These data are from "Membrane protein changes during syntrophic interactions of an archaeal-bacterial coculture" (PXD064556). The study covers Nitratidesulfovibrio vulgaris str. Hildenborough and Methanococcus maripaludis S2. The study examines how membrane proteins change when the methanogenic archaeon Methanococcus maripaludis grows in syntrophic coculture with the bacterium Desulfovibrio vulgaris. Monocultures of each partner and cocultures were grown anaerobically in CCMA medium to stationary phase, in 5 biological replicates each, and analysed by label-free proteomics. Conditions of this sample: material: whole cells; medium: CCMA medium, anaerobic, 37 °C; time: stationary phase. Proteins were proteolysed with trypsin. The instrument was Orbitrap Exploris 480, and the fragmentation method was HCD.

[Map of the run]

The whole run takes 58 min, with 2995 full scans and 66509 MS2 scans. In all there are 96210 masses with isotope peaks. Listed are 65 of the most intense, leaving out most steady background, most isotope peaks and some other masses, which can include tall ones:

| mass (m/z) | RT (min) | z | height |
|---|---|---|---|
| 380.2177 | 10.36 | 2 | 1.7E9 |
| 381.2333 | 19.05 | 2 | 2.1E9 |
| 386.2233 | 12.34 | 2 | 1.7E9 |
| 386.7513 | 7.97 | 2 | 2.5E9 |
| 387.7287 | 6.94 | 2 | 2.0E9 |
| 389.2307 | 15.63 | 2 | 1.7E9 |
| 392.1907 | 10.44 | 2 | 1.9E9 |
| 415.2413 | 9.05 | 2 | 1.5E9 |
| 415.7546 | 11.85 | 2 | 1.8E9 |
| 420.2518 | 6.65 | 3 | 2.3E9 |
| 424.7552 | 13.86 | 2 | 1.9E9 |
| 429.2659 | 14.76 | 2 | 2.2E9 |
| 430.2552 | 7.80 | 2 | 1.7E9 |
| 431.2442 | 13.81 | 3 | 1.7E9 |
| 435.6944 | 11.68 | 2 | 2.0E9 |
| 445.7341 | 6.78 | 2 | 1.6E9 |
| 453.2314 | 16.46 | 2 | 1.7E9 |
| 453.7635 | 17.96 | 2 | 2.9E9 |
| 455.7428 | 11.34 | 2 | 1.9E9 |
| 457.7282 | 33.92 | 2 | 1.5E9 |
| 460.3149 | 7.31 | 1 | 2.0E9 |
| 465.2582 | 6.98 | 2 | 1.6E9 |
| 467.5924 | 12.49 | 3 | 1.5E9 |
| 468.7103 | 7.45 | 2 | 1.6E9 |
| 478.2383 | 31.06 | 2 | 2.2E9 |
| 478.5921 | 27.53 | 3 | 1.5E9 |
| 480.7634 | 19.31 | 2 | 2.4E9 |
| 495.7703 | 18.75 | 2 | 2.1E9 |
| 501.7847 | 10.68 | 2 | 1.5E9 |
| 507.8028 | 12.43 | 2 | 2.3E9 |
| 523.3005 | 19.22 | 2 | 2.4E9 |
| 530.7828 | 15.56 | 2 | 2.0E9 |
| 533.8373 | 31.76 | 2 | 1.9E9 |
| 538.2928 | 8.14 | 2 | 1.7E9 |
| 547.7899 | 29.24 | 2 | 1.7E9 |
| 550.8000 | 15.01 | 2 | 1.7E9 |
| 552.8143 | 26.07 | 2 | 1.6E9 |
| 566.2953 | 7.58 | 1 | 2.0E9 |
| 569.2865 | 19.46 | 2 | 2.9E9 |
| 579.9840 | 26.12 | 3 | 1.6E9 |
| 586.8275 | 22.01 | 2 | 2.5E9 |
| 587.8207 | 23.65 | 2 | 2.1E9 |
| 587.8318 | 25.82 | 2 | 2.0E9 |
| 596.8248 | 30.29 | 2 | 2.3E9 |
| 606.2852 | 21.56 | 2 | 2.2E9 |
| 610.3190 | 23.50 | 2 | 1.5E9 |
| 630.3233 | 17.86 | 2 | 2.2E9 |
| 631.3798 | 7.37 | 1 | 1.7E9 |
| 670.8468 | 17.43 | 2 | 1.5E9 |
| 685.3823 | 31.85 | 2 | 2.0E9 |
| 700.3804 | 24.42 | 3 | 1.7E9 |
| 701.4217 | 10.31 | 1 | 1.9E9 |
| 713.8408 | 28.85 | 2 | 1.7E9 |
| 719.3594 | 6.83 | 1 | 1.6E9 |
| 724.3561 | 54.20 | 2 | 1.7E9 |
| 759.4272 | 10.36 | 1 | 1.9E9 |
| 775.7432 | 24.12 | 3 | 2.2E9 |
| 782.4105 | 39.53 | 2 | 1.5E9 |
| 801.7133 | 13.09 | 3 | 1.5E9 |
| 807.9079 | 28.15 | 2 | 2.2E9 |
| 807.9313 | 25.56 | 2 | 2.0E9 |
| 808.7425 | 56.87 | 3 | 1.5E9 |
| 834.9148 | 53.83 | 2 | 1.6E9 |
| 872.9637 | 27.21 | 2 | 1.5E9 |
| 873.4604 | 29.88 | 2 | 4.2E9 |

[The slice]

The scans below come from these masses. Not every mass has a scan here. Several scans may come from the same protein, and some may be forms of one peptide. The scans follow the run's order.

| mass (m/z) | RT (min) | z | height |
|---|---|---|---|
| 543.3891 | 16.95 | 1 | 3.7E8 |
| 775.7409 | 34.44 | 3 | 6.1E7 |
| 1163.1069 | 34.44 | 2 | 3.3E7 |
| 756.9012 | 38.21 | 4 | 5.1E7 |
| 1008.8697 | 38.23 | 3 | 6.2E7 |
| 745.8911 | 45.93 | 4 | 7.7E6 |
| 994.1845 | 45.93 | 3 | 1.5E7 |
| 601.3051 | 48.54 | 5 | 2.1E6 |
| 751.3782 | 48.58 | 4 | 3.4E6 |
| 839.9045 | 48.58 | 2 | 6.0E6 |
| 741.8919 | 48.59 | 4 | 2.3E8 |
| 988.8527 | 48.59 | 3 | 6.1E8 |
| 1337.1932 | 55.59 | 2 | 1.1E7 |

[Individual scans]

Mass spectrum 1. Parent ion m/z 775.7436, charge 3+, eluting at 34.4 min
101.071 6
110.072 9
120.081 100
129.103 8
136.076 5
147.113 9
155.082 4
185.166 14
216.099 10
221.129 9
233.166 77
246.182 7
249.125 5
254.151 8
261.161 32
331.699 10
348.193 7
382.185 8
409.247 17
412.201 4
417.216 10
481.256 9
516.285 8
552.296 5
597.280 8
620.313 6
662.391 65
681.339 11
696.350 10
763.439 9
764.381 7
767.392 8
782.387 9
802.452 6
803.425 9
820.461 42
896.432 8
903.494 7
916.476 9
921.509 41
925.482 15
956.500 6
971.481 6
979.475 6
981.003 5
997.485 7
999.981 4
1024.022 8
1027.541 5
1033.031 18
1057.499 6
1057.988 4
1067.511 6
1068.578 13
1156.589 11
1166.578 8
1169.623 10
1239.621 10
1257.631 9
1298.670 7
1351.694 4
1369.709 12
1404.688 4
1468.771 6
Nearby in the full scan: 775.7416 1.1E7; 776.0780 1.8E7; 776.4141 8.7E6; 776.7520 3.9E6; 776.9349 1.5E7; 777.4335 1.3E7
Assignments:
y1 +K 147.113
y2 +V 246.182
y3 +Y 409.247
y6 +PGV 662.391
y6 2+ 331.699
y7 +T 763.439
y8 +G 820.461
y9 +T 921.509
y10 +F 1068.578
y11 +T 1169.623
y12 +E 1298.670
y13 +A 1369.709
y14 +V 1468.771
y15 2+ +H 803.425
y17 2+ +PF 925.482
y19 2+ +SQ 1033.031
b2 +FL 261.161
b3 +S 348.193
b8 956.500
b9 +A 1027.541
b10 +E 1156.589
b11 +T 1257.631
y1-H2O 129.103
y8-H2O 802.452
y9-H2O 903.494
y13-H2O 1351.694
y17-H2O 2+ 916.476
y18-NH3 2+ 981.003
y19-H2O 2+ 1024.022
b11-H2O 1239.621
b11-H2O 2+ 620.313
a2 233.166
int. PG 155.082
int. SQ 216.099
int. TF-CO 221.129
int. TF 249.125
int. PGV 254.151
int. PGVY 417.216
int. PFHV 481.256
int. PGVYV 516.285
int. PFHVA 552.296
int. PFHVAE 681.339
imm(Q) 101.071
imm(H) 110.072
imm(F) 120.081
imm(Y) 136.076
Candidate: FLSQPFHVAETFTGTPGVYVK
Chance of being right: 99%
Not ruled out: none in contention

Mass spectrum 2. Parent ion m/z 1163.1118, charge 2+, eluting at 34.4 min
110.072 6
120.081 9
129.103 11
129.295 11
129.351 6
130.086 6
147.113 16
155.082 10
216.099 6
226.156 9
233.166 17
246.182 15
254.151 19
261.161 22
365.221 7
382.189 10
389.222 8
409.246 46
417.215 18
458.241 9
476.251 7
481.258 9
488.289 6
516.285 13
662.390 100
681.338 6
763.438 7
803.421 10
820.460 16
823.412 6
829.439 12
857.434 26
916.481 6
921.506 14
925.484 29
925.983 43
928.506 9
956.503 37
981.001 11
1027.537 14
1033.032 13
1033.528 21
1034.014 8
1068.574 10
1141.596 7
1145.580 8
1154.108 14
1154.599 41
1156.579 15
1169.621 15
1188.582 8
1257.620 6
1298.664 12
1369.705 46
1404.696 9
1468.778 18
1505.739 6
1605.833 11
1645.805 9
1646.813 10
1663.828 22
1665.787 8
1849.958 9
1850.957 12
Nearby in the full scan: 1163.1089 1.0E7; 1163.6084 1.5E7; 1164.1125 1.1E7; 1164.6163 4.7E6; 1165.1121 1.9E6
Same neutral mass as scan 1, in a different charge state and at about the same time. The peaks in common include scan 1's y10, y11, y12, y13, y14, y15 2+, y17 2+ and y19 2+.
Assignments:
y1 +K 147.113
y2 +V 246.182
y3 +Y 409.246
y6 +PGV 662.390
y7 +T 763.438
y8 +G 820.460
y9 +T 921.506
y10 +F 1068.574
y11 +T 1169.621
y12 +E 1298.664
y13 +A 1369.705
y14 +V 1468.778
y15 +H 1605.833
y15 2+ 803.421
y17 +PF 1849.958
y17 2+ 925.484
y19 2+ +SQ 1033.032
b2 +FL 261.161
b4 +SQ 476.251
b7 +PFH 857.434
b8 +V 956.503
b9 +A 1027.537
b10 +E 1156.579
b11 +T 1257.620
b12 +F 1404.696
b13 +T 1505.739
b15 +GT 1663.828
y1-H2O 129.103
y1-NH3 130.086
y17-H2O 2+ 916.481
y18-NH3 2+ 981.001
b4-H2O 458.241
b15-H2O 1645.805
b15-H2O 2+ 823.412
a2 233.166
a7 829.439
a8 928.506
precursor-H2O 2+ 1154.108
precursor-NH3 2+ 1154.599
int. PG 155.082
int. SQ 216.099
int. PGV 254.151
int. PFH 382.189
int. PGVY 417.215
int. PFHV 481.258
int. PGVYV 516.285
int. PFHVAE 681.338
imm(H) 110.072
imm(F) 120.081
y17 2+ 13C 925.983
y19 2+ 13C 1033.528
b15-H2O 13C 1646.813
y17 13C 1850.957
Candidate: FLSQPFHVAETFTGTPGVYVK
Chance of being right: 99%
Not ruled out: none in contention

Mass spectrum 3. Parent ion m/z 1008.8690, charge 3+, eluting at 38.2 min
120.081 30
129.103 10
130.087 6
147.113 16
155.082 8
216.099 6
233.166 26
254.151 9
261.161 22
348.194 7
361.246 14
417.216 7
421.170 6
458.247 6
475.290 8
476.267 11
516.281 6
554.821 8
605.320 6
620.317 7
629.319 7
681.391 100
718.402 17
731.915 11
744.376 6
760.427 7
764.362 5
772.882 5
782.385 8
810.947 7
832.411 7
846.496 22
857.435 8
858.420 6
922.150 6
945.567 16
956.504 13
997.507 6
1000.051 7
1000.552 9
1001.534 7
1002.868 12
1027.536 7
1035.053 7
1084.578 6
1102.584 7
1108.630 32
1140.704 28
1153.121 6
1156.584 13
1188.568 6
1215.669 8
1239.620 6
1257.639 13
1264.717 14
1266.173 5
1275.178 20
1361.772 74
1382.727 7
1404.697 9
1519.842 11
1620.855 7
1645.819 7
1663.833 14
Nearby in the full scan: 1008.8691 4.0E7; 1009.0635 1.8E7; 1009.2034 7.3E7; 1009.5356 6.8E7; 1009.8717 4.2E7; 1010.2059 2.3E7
Relative to scan 2, the neutral mass is about 699.38 Da heavier. The peaks in common include that scan's b7, b8, b9, b10, b11, b12, b15 and y1. Moved by the same mass, divided by the ion's charge: scan 2's y2 to 945.567 (y8 here), y3 to 1108.630 (y9 here), y6 to 1361.772 (y12 here), y8 to 1519.842 (y14 here), y15 2+ to 1153.121 (y21 2+ here).
Assignments:
y1 +K 147.113
y3 +TI 361.246
y4 +D 476.267
y5 +E 605.320
y6 +L 718.402
y7 +K 846.496
y8 +V 945.567
y9 +Y 1108.630
y9 2+ 554.821
y11 +GV 1264.717
y12 +P 1361.772
y12 2+ 681.391
y13 2+ +T 731.915
y14 +G 1519.842
y14 2+ 760.427
y15 2+ +T 810.947
y19 2+ 1035.053
y20 2+ +V 1084.578
y21 2+ +H 1153.121
y25 2+ 1382.727
y25 3+ 922.150
b2 +FL 261.161
b3 +S 348.194
b7 857.435
b8 +V 956.504
b9 +A 1027.536
b10 +E 1156.584
b11 +T 1257.639
b11 2+ 629.319
b12 +F 1404.697
b15 +TGT 1663.833
b15 2+ 832.411
b23 2+ 1275.178
y1-H2O 129.103
y1-NH3 130.087
b4-H2O 458.247
b11-H2O 1239.620
b11-H2O 2+ 620.317
b13-H2O 2+ 744.376
b14-H2O 2+ 772.882
b15-H2O 1645.819
b23-H2O 2+ 1266.173
a2 233.166
precursor-H2O 3+ 1002.868
int. PG 155.082
int. SQ 216.099
int. PGV 254.151
int. PGVY 417.216
int. PGVYV 516.281
imm(F) 120.081
Candidate: FLSQPFHVAETFTGTPGVYVKLEDTIK
Chance of being right: 99%
Not ruled out: none in contention

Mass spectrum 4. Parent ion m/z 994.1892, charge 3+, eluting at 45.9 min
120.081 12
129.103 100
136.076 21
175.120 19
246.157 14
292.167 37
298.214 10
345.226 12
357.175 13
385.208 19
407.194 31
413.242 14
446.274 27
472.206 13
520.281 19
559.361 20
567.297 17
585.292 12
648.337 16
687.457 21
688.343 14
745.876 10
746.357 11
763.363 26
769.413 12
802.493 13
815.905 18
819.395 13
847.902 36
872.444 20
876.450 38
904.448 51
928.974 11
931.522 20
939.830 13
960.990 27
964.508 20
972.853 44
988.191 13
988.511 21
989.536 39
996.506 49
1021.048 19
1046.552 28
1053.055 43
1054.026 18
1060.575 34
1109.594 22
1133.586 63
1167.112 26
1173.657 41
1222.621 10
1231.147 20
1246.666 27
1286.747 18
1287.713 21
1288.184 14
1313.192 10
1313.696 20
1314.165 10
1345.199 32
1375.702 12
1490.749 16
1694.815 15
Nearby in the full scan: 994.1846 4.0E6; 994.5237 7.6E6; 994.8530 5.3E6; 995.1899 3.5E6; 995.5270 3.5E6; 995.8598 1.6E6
Assignments:
y1 +R 175.120
y2 +A 246.157
y3 +V 345.226
y4 +T 446.274
y5 +L 559.361
y6 +K 687.457
y7 +D 802.493
y8 +E 931.522
y9 +D 1046.552
y10 +S 1133.586
y10 2+ 567.297
y11 +L 1246.666
y12 +E 1375.702
y13 +D 1490.749
y13 2+ 745.876
y14 2+ +M(ox) 819.395
y15 +G 1694.815
y15 2+ 847.902
y16 2+ +L 904.448
y17 2+ +I 960.990
y18 2+ +A 996.506
y19 2+ +I 1053.055
y20 2+ +I 1109.594
y21 2+ +D 1167.112
y22 2+ +Q 1231.147
y24 2+ +DL 1345.199
y25 3+ +K 939.830
b2 +YK 292.167
b3 +D 407.194
b4 +L 520.281
b5 +Q 648.337
b6 +D 763.363
b7 +I 876.450
b8 +I 989.536
b9 +A 1060.575
b10 +I 1173.657
b11 +L 1286.747
y15-CH4SO 2+ 815.905
y16-CH4SO 2+ 872.444
y18-CH4SO 2+ 964.508
y19-CH4SO 2+ 1021.048
y22-NH3 2+ 1222.621
y24-CH4SO 2+ 1313.192
precursor-CH4SO 3+ 972.853
precursor-H2O 3+ 988.191
precursor-NH3 3+ 988.511
int. IIA 298.214
int. DIIA 413.242
int. DLQD 472.206
imm(Y) 136.076
y24-CH4SO 2+ 13C 1313.696
Candidate: YKDLQDIIAILGM(ox)DELSDEDKLTVAR
Chance of being right: 99%
Not ruled out: none in contention

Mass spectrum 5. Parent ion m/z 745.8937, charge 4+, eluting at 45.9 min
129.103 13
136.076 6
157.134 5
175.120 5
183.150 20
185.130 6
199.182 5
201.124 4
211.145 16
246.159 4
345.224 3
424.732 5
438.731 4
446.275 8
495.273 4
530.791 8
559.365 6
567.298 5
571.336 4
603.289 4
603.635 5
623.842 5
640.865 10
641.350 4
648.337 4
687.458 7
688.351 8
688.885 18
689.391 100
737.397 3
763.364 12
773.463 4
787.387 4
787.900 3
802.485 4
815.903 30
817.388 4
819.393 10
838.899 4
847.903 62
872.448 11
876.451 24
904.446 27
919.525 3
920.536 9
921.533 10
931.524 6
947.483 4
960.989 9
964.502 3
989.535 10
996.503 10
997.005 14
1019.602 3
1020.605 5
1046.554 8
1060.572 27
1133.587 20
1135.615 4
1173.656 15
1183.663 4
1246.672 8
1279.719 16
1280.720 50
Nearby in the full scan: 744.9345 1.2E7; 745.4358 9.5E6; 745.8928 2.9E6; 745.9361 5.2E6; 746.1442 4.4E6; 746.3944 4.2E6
Same neutral mass as scan 4, at another charge and at about the same time. Shared peaks include that scan's y10, y10 2+, y11, y14 2+, y15 2+, y16 2+, y17 2+ and y18 2+.
Assignments:
y1 +R 175.120
y2 +A 246.159
y3 +V 345.224
y4 +T 446.275
y5 +L 559.365
y6 +K 687.458
y7 +D 802.485
y8 +E 931.524
y9 +D 1046.554
y10 +S 1133.587
y10 2+ 567.298
y11 +L 1246.672
y11 2+ 623.842
y14 2+ +M(ox)DE 819.393
y15 2+ +G 847.903
y16 2+ +L 904.446
y17 2+ +I 960.989
y18 2+ +A 996.503
b5 648.337
b6 +D 763.364
b7 +I 876.451
b7 2+ 438.731
b8 +I 989.535
b8 2+ 495.273
b9 +A 1060.572
b9 2+ 530.791
b10 +I 1173.656
y15-CH4SO 2+ 815.903
y15-H2O 2+ 838.899
y16-CH4SO 2+ 872.448
y18-CH4SO 2+ 964.502
b13-NH3 2+ 737.397
int. IA-CO 157.134
int. IA 185.130
int. LS 201.124
imm(Y) 136.076
y18 2+ 13C 997.005
Candidate: YKDLQDIIAILGM(ox)DELSDEDKLTVAR
Chance of being right: 99%
Not ruled out: none in contention

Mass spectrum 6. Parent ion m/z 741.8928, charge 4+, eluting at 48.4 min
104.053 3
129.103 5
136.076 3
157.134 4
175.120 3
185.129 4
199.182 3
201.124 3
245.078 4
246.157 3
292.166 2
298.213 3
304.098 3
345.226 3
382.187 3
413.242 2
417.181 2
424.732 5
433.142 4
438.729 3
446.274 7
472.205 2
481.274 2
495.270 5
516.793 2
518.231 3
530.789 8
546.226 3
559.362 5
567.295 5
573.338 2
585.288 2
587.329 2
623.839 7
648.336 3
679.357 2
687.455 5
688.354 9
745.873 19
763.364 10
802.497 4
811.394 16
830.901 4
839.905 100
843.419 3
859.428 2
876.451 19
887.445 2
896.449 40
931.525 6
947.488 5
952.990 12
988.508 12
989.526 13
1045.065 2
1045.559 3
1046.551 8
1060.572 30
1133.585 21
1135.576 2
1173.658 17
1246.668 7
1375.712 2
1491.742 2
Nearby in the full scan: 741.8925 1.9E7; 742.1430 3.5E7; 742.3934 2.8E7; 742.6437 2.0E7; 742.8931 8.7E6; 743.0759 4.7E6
Relative to scan 5, this peptide measures about 16.00 Da lighter. Shared peaks include scan 5's y5, y6, y8, y9, y10, y10 2+, y11 and y11 2+. Shifted by that mass, divided by the ion's charge: that scan's y14 2+ to 811.394, y15 2+ to 839.905, y16 2+ to 896.449, y17 2+ to 952.990, y18 2+ to 988.508.
Assignments:
y1 +R 175.120
y2 +A 246.157
y3 +V 345.226
y4 +T 446.274
y5 +L 559.362
y6 +K 687.455
y8 +ED 931.525
y9 +D 1046.551
y10 +S 1133.585
y10 2+ 567.295
y11 +L 1246.668
y11 2+ 623.839
y12 +E 1375.712
y12 2+ 688.354
y13 2+ +D 745.873
y14 2+ +M 811.394
y15 2+ +G 839.905
y16 2+ +L 896.449
y17 2+ +I 952.990
y18 2+ +A 988.508
b2 +YK 292.166
b5 +DLQ 648.336
b6 +D 763.364
b6 2+ 382.187
b7 +I 876.451
b7 2+ 438.729
b8 +I 989.526
b8 2+ 495.270
b9 +A 1060.572
b9 2+ 530.789
b10 +I 1173.658
b10 2+ 587.329
y12-H2O 2+ 679.357
y15-H2O 2+ 830.901
y16-H2O 2+ 887.445
b7-NH3 859.428
int. IA-CO 157.134
int. IA 185.129
int. LS 201.124
int. DE 245.078
int. IIA 298.213
int. GMD 304.098
int. DIIA 413.242
int. LGMD 417.181
int. GMDE 433.142
int. DLQD 472.205
imm(M) 104.053
imm(Y) 136.076
Candidate: YKDLQDIIAILGMDELSDEDKLTVAR
Chance of being right: 99%
Not ruled out: none in contention

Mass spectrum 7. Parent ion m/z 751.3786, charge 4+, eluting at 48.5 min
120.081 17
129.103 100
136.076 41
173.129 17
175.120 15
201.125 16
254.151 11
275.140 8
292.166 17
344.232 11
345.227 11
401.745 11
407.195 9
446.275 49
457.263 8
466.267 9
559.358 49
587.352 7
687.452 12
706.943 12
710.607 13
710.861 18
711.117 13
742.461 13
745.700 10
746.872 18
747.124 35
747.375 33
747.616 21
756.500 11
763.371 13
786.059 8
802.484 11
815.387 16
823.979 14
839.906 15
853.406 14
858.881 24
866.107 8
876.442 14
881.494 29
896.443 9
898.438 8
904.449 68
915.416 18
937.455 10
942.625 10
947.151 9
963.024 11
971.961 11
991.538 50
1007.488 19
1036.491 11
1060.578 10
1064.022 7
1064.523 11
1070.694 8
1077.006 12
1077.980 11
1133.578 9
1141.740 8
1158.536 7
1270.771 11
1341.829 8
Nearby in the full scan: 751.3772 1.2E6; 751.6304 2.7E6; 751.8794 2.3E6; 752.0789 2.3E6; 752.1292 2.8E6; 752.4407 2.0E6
Compared with scan 6, the neutral mass is about 37.94 Da heavier. The peaks in common include that scan's b7, b9, y1, y3, y4, y5, y6 and y10. Moved by the same mass, divided by the ion's charge: that scan's y15 2+ to 858.881, y16 2+ to 915.416, y17 2+ to 971.961, y18 2+ to 1007.488.
Assignments:
y1 +R 175.120
y3 +VA 345.227
y4 +T 446.275
y5 +L 559.358
y6 +K 687.452
y6 2+ 344.232
y7 +D 802.484
y7 2+ 401.745
y8 2+ +E 466.267
y10 +SD 1133.578
y15 2+ 858.881
y16 2+ +L 915.416
y17 2+ +I 971.961
y18 2+ +A 1007.488
y19 2+ +I 1064.022
y20 3+ +I 747.375
y23 3+ +LQD 866.107
y24 3+ +D 904.449
y25 3+ +K 947.151
b2 +YK 292.166
b3 +D 407.195
b6 +LQD 763.371
b7 +I 876.442
b9 +IA 1060.578
b18 2+ 1036.491
b20 2+ +ED 1158.536
b21 3+ +K 815.387
y8-H2O 2+ 457.263
b2-NH3 275.140
precursor-H2O 4+ 746.872
precursor-NH3 4+ 747.124
int. LS-CO 173.129
int. LS 201.125
imm(Y) 136.076
y19 2+ 13C 1064.523
Candidate: YKDLQDIIAILGMDELSDEDKLTVAR with a potassium ion in place of a proton (+37.956 Da); the site is not settled
Chance of being right: 90%
Not ruled out: none in contention

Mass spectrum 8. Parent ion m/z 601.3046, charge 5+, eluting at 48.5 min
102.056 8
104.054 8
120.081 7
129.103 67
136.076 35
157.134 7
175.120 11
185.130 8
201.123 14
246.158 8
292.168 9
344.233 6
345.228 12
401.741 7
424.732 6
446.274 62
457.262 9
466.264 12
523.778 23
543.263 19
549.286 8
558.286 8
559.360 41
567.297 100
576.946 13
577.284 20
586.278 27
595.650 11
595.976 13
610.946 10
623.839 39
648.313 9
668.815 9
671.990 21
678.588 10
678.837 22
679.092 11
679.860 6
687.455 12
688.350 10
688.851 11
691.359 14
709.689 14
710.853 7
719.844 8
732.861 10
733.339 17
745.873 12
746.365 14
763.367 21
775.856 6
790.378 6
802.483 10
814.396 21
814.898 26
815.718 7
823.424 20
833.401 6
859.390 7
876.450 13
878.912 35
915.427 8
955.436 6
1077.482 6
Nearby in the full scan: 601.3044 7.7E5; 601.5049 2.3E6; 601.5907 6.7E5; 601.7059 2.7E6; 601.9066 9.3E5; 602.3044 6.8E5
Assignments: no assignments
Candidate: unassigned

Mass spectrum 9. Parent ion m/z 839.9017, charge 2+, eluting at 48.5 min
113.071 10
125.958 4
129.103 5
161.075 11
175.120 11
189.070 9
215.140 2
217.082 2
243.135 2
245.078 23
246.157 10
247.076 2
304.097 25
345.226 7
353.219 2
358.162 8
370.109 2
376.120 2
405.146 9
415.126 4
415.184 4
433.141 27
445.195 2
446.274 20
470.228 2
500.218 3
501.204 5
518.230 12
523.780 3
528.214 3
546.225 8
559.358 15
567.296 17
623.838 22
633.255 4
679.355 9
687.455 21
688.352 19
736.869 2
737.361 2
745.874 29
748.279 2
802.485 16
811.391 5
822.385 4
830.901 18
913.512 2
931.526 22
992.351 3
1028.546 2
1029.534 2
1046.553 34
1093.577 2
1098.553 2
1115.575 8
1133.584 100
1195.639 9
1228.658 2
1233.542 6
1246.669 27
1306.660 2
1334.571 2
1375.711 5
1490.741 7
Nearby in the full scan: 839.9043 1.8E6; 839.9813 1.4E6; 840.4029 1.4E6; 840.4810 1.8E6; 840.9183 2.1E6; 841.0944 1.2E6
Against scan 6, the neutral mass is about 1285.75 Da lighter. The two peak together, so the shorter may have broken off the longer in the ion source. Shared peaks include that scan's y9, y10, y10 2+, y11, y11 2+, y12, y13 2+ and y14 2+.
Assignments:
y1 +R 175.120
y2 +A 246.157
y3 +V 345.226
y4 +T 446.274
y5 +L 559.358
y6 +K 687.455
y7 +D 802.485
y8 +E 931.526
y9 +D 1046.553
y9 2+ 523.780
y10 +S 1133.584
y10 2+ 567.296
y11 +L 1246.669
y11 2+ 623.838
y12 +E 1375.711
y13 +D 1490.741
y13 2+ 745.874
y14 2+ +M 811.391
b2 +GM 189.070
b3 +D 304.097
b4 +E 433.141
b5 +L 546.225
b6 +S 633.255
b7 +D 748.279
b9 +ED 992.351
b11 +KL 1233.542
y8-H2O 913.512
y9-H2O 1028.546
y9-NH3 1029.534
y10-H2O 1115.575
y11-H2O 1228.658
y12-H2O 2+ 679.355
y13-H2O 2+ 736.869
y13-NH3 2+ 737.361
b4-H2O 415.126
b5-H2O 528.214
a2 161.075
a4 405.146
a5 518.230
precursor-H2O 2+ 830.901
int. LT 215.140
int. DE-CO 217.082
int. EL 243.135
int. DE 245.078
int. MD 247.076
int. DEL 358.162
int. MDE 376.120
int. DELS 445.195
Candidate: GMDELSDEDKLTVAR
Chance of being right: 99%
Not ruled out: none in contention

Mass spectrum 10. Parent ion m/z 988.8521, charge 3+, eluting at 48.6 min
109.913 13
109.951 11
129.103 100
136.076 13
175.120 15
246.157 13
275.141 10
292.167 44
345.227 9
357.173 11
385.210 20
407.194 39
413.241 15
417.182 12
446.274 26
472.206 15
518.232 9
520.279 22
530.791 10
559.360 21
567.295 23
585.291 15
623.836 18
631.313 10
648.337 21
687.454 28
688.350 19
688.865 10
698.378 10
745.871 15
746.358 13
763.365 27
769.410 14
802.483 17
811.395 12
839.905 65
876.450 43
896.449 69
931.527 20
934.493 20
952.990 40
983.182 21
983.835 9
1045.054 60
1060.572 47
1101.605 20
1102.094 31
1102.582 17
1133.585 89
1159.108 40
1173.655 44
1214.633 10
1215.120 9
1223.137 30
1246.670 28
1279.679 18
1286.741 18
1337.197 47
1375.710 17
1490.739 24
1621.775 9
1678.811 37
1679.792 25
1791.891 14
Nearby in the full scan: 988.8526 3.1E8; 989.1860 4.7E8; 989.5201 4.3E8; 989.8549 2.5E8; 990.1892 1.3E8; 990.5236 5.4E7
Same neutral mass as scan 6, at another charge and at about the same time. Shared peaks include scan 6's y11, y11 2+, y12, y13 2+, y14 2+, y15 2+, y16 2+ and y17 2+.
Assignments:
y1 +R 175.120
y2 +A 246.157
y3 +V 345.227
y4 +T 446.274
y5 +L 559.360
y6 +K 687.454
y7 +D 802.483
y8 +E 931.527
y10 +SD 1133.585
y10 2+ 567.295
y11 +L 1246.670
y11 2+ 623.836
y12 +E 1375.710
y13 +D 1490.739
y13 2+ 745.871
y14 +M 1621.775
y14 2+ 811.395
y15 +G 1678.811
y15 2+ 839.905
y16 +L 1791.891
y16 2+ 896.449
y17 2+ +I 952.990
y19 2+ +IA 1045.054
y21 2+ +DI 1159.108
y22 2+ +Q 1223.137
y23 2+ +L 1279.679
y24 2+ +D 1337.197
y25 3+ +K 934.493
b2 +YK 292.167
b3 +D 407.194
b4 +L 520.279
b5 +Q 648.337
b6 +D 763.365
b7 +I 876.450
b9 +IA 1060.572
b9 2+ 530.791
b10 +I 1173.655
b11 +L 1286.741
y22-NH3 2+ 1214.633
b2-NH3 275.141
b5-NH3 631.313
precursor-NH3 3+ 983.182
int. DIIA 413.241
int. LGMD 417.182
int. DLQD 472.206
imm(Y) 136.076
Candidate: YKDLQDIIAILGMDELSDEDKLTVAR
Chance of being right: 99%
Not ruled out: none in contention

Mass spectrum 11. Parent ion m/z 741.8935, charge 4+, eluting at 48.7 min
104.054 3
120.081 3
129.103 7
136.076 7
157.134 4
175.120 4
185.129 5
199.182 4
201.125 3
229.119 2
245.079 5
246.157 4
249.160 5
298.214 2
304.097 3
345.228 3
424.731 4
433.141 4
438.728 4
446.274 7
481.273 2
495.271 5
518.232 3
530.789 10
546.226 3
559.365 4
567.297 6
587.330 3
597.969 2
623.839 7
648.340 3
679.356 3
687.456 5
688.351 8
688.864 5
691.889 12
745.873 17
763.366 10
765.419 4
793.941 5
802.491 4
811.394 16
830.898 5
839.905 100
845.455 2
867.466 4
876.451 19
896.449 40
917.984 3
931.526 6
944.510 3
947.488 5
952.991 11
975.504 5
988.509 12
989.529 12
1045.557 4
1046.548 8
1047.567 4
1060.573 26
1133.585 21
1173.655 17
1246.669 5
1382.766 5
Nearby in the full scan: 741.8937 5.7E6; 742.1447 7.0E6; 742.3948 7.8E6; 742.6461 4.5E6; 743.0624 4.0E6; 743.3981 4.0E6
The same precursor as scan 6 and at about the same time. Recurring here: scan 6's y11, y11 2+, y13 2+, y14 2+, y15 2+, y16 2+, y17 2+ and y18 2+.
Assignments:
y1 +R 175.120
y2 +A 246.157
y3 +V 345.228
y4 +T 446.274
y6 +KL 687.456
y8 +ED 931.526
y9 +D 1046.548
y10 +S 1133.585
y10 2+ 567.297
y11 +L 1246.669
y11 2+ 623.839
y13 2+ +DE 745.873
y14 2+ +M 811.394
y15 2+ +G 839.905
y16 2+ +L 896.449
y16 3+ 597.969
y17 2+ +I 952.991
y18 2+ +A 988.509
b5 648.340
b6 +D 763.366
b7 +I 876.451
b7 2+ 438.728
b8 +I 989.529
b8 2+ 495.271
b9 +A 1060.573
b9 2+ 530.789
b10 +I 1173.655
b10 2+ 587.330
y12-H2O 2+ 679.356
y15-H2O 2+ 830.898
int. IA-CO 157.134
int. IA 185.129
int. LS 201.125
int. DL 229.119
int. DE 245.079
int. IIA 298.214
int. GMD 304.097
int. GMDE 433.141
imm(M) 104.054
imm(Y) 136.076
Candidate: YKDLQDIIAILGMDELSDEDKLTVAR
Chance of being right: 99%
Not ruled out: none in contention

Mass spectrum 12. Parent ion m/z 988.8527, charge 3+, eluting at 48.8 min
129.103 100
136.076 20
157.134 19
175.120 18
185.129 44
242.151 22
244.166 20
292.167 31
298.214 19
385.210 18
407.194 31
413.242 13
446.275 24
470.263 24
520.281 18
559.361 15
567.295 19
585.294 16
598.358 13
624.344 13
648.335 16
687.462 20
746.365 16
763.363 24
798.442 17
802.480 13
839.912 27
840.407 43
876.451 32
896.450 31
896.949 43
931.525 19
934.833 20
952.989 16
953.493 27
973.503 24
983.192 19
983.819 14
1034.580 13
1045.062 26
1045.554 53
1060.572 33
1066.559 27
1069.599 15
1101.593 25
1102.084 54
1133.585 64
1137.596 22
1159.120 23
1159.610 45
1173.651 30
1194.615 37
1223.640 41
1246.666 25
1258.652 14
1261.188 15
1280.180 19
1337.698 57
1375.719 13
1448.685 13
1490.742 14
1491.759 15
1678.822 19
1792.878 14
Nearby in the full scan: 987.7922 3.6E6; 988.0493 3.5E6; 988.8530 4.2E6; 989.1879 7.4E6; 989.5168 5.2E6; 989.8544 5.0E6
Same precursor as scan 10 and at about the same time. The peaks in common include that scan's y12, y13, y15, y15 2+, y16 2+, y17 2+, y19 2+ and y21 2+.
Assignments:
y1 +R 175.120
y4 +TVA 446.275
y5 +L 559.361
y6 +K 687.462
y7 +D 802.480
y8 +E 931.525
y10 +SD 1133.585
y10 2+ 567.295
y11 +L 1246.666
y12 +E 1375.719
y13 +D 1490.742
y15 +GM 1678.822
y15 2+ 839.912
y16 2+ +L 896.450
y17 2+ +I 952.989
y19 2+ +IA 1045.062
y20 2+ +I 1101.593
y21 2+ +D 1159.120
b2 +YK 292.167
b3 +D 407.194
b4 +L 520.281
b5 +Q 648.335
b6 +D 763.363
b7 +I 876.451
b9 +IA 1060.572
b10 +I 1173.651
precursor-NH3 3+ 983.192
int. IIA 298.214
int. DIIA 413.242
int. LQDI 470.263
imm(Y) 136.076
y15 2+ 13C 840.407
y16 2+ 13C 896.949
y17 2+ 13C 953.493
Candidate: YKDLQDIIAILGMDELSDEDKLTVAR
Chance of being right: 99%
Not ruled out: none in contention

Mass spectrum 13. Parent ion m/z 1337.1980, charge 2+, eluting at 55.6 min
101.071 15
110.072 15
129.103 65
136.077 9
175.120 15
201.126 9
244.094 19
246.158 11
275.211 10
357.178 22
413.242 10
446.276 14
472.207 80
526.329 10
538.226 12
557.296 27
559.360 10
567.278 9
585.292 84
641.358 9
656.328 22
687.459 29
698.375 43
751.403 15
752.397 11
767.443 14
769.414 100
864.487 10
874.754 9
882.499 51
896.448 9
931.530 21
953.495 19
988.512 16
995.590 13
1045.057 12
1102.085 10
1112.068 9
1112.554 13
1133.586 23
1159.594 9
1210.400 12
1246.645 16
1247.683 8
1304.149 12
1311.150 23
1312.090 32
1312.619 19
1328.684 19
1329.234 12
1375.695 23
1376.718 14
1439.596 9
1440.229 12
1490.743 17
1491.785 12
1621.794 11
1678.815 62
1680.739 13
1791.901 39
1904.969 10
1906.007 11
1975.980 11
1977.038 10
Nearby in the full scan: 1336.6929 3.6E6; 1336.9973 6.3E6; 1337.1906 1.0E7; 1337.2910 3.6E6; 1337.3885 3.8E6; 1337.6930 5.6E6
Against scan 10, this peptide measures about 291.15 Da lighter. Recurring here: scan 10's y8, y10, y13, y14, y15, y16, y16 2+ and y19 2+. Moved by the same mass: scan 10's b5 to 357.178 (b3 here), b6 to 472.207 (b4 here), b7 to 585.292 (b5 here), b9 to 769.414 (b7 here), b10 to 882.499 (b8 here).
Assignments:
y1 +R 175.120
y2 +A 246.158
y4 +TV 446.276
y5 +L 559.360
y6 +K 687.459
y8 +ED 931.530
y10 +SD 1133.586
y13 +DEL 1490.743
y14 +M 1621.794
y15 +G 1678.815
y16 +L 1791.901
y16 2+ 896.448
y17 +I 1904.969
y18 2+ +A 988.512
y19 2+ +I 1045.057
b3 +DLQ 357.178
b4 +D 472.207
b5 +I 585.292
b6 +I 698.375
b7 +A 769.414
b8 +I 882.499
b9 +L 995.590
b5-H2O 567.278
b7-H2O 751.403
b7-NH3 752.397
b8-H2O 864.487
a2 201.126
a5 557.296
precursor-NH3 2+ 1328.684
int. QD 244.094
int. DIIA 413.242
imm(Q) 101.071
Candidate: DLQDIIAILGMDELSDEDKLTVAR
Chance of being right: 99%
Not ruled out: none in contention

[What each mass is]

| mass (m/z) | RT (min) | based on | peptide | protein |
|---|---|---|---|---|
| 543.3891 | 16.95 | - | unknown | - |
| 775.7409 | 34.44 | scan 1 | FLSQPFHVAETFTGTPGVYVK | atpD |
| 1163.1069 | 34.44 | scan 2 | FLSQPFHVAETFTGTPGVYVK | atpD |
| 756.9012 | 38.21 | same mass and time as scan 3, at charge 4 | FLSQPFHVAETFTGTPGVYVKLEDTIK | atpD |
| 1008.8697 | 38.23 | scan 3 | FLSQPFHVAETFTGTPGVYVKLEDTIK | atpD |
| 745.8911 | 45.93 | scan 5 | YKDLQDIIAILGM(ox)DELSDEDKLTVAR | atpD |
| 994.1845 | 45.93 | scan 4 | YKDLQDIIAILGM(ox)DELSDEDKLTVAR | atpD |
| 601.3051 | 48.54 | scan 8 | unknown | - |
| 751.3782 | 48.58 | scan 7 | YKDLQDIIAILGMDELSDEDKLTVAR and a potassium ion in place of a proton (+37.956 Da), position not fixed by the fragments | atpD |
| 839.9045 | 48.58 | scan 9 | GMDELSDEDKLTVAR | atpD |
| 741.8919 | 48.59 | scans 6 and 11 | YKDLQDIIAILGMDELSDEDKLTVAR | atpD |
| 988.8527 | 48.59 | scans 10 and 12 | YKDLQDIIAILGMDELSDEDKLTVAR | atpD |
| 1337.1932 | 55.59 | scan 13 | DLQDIIAILGMDELSDEDKLTVAR | atpD |

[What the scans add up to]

- Scans 1, 2, 3, 4, 5, 6, 7, 9, 10, 11, 12 and 13: 5 peptides of ATP synthase subunit beta (atpD, Q72E04, Nitratidesulfovibrio vulgaris). These scans cover residues 375-400 and 407-433 of its 470 residues.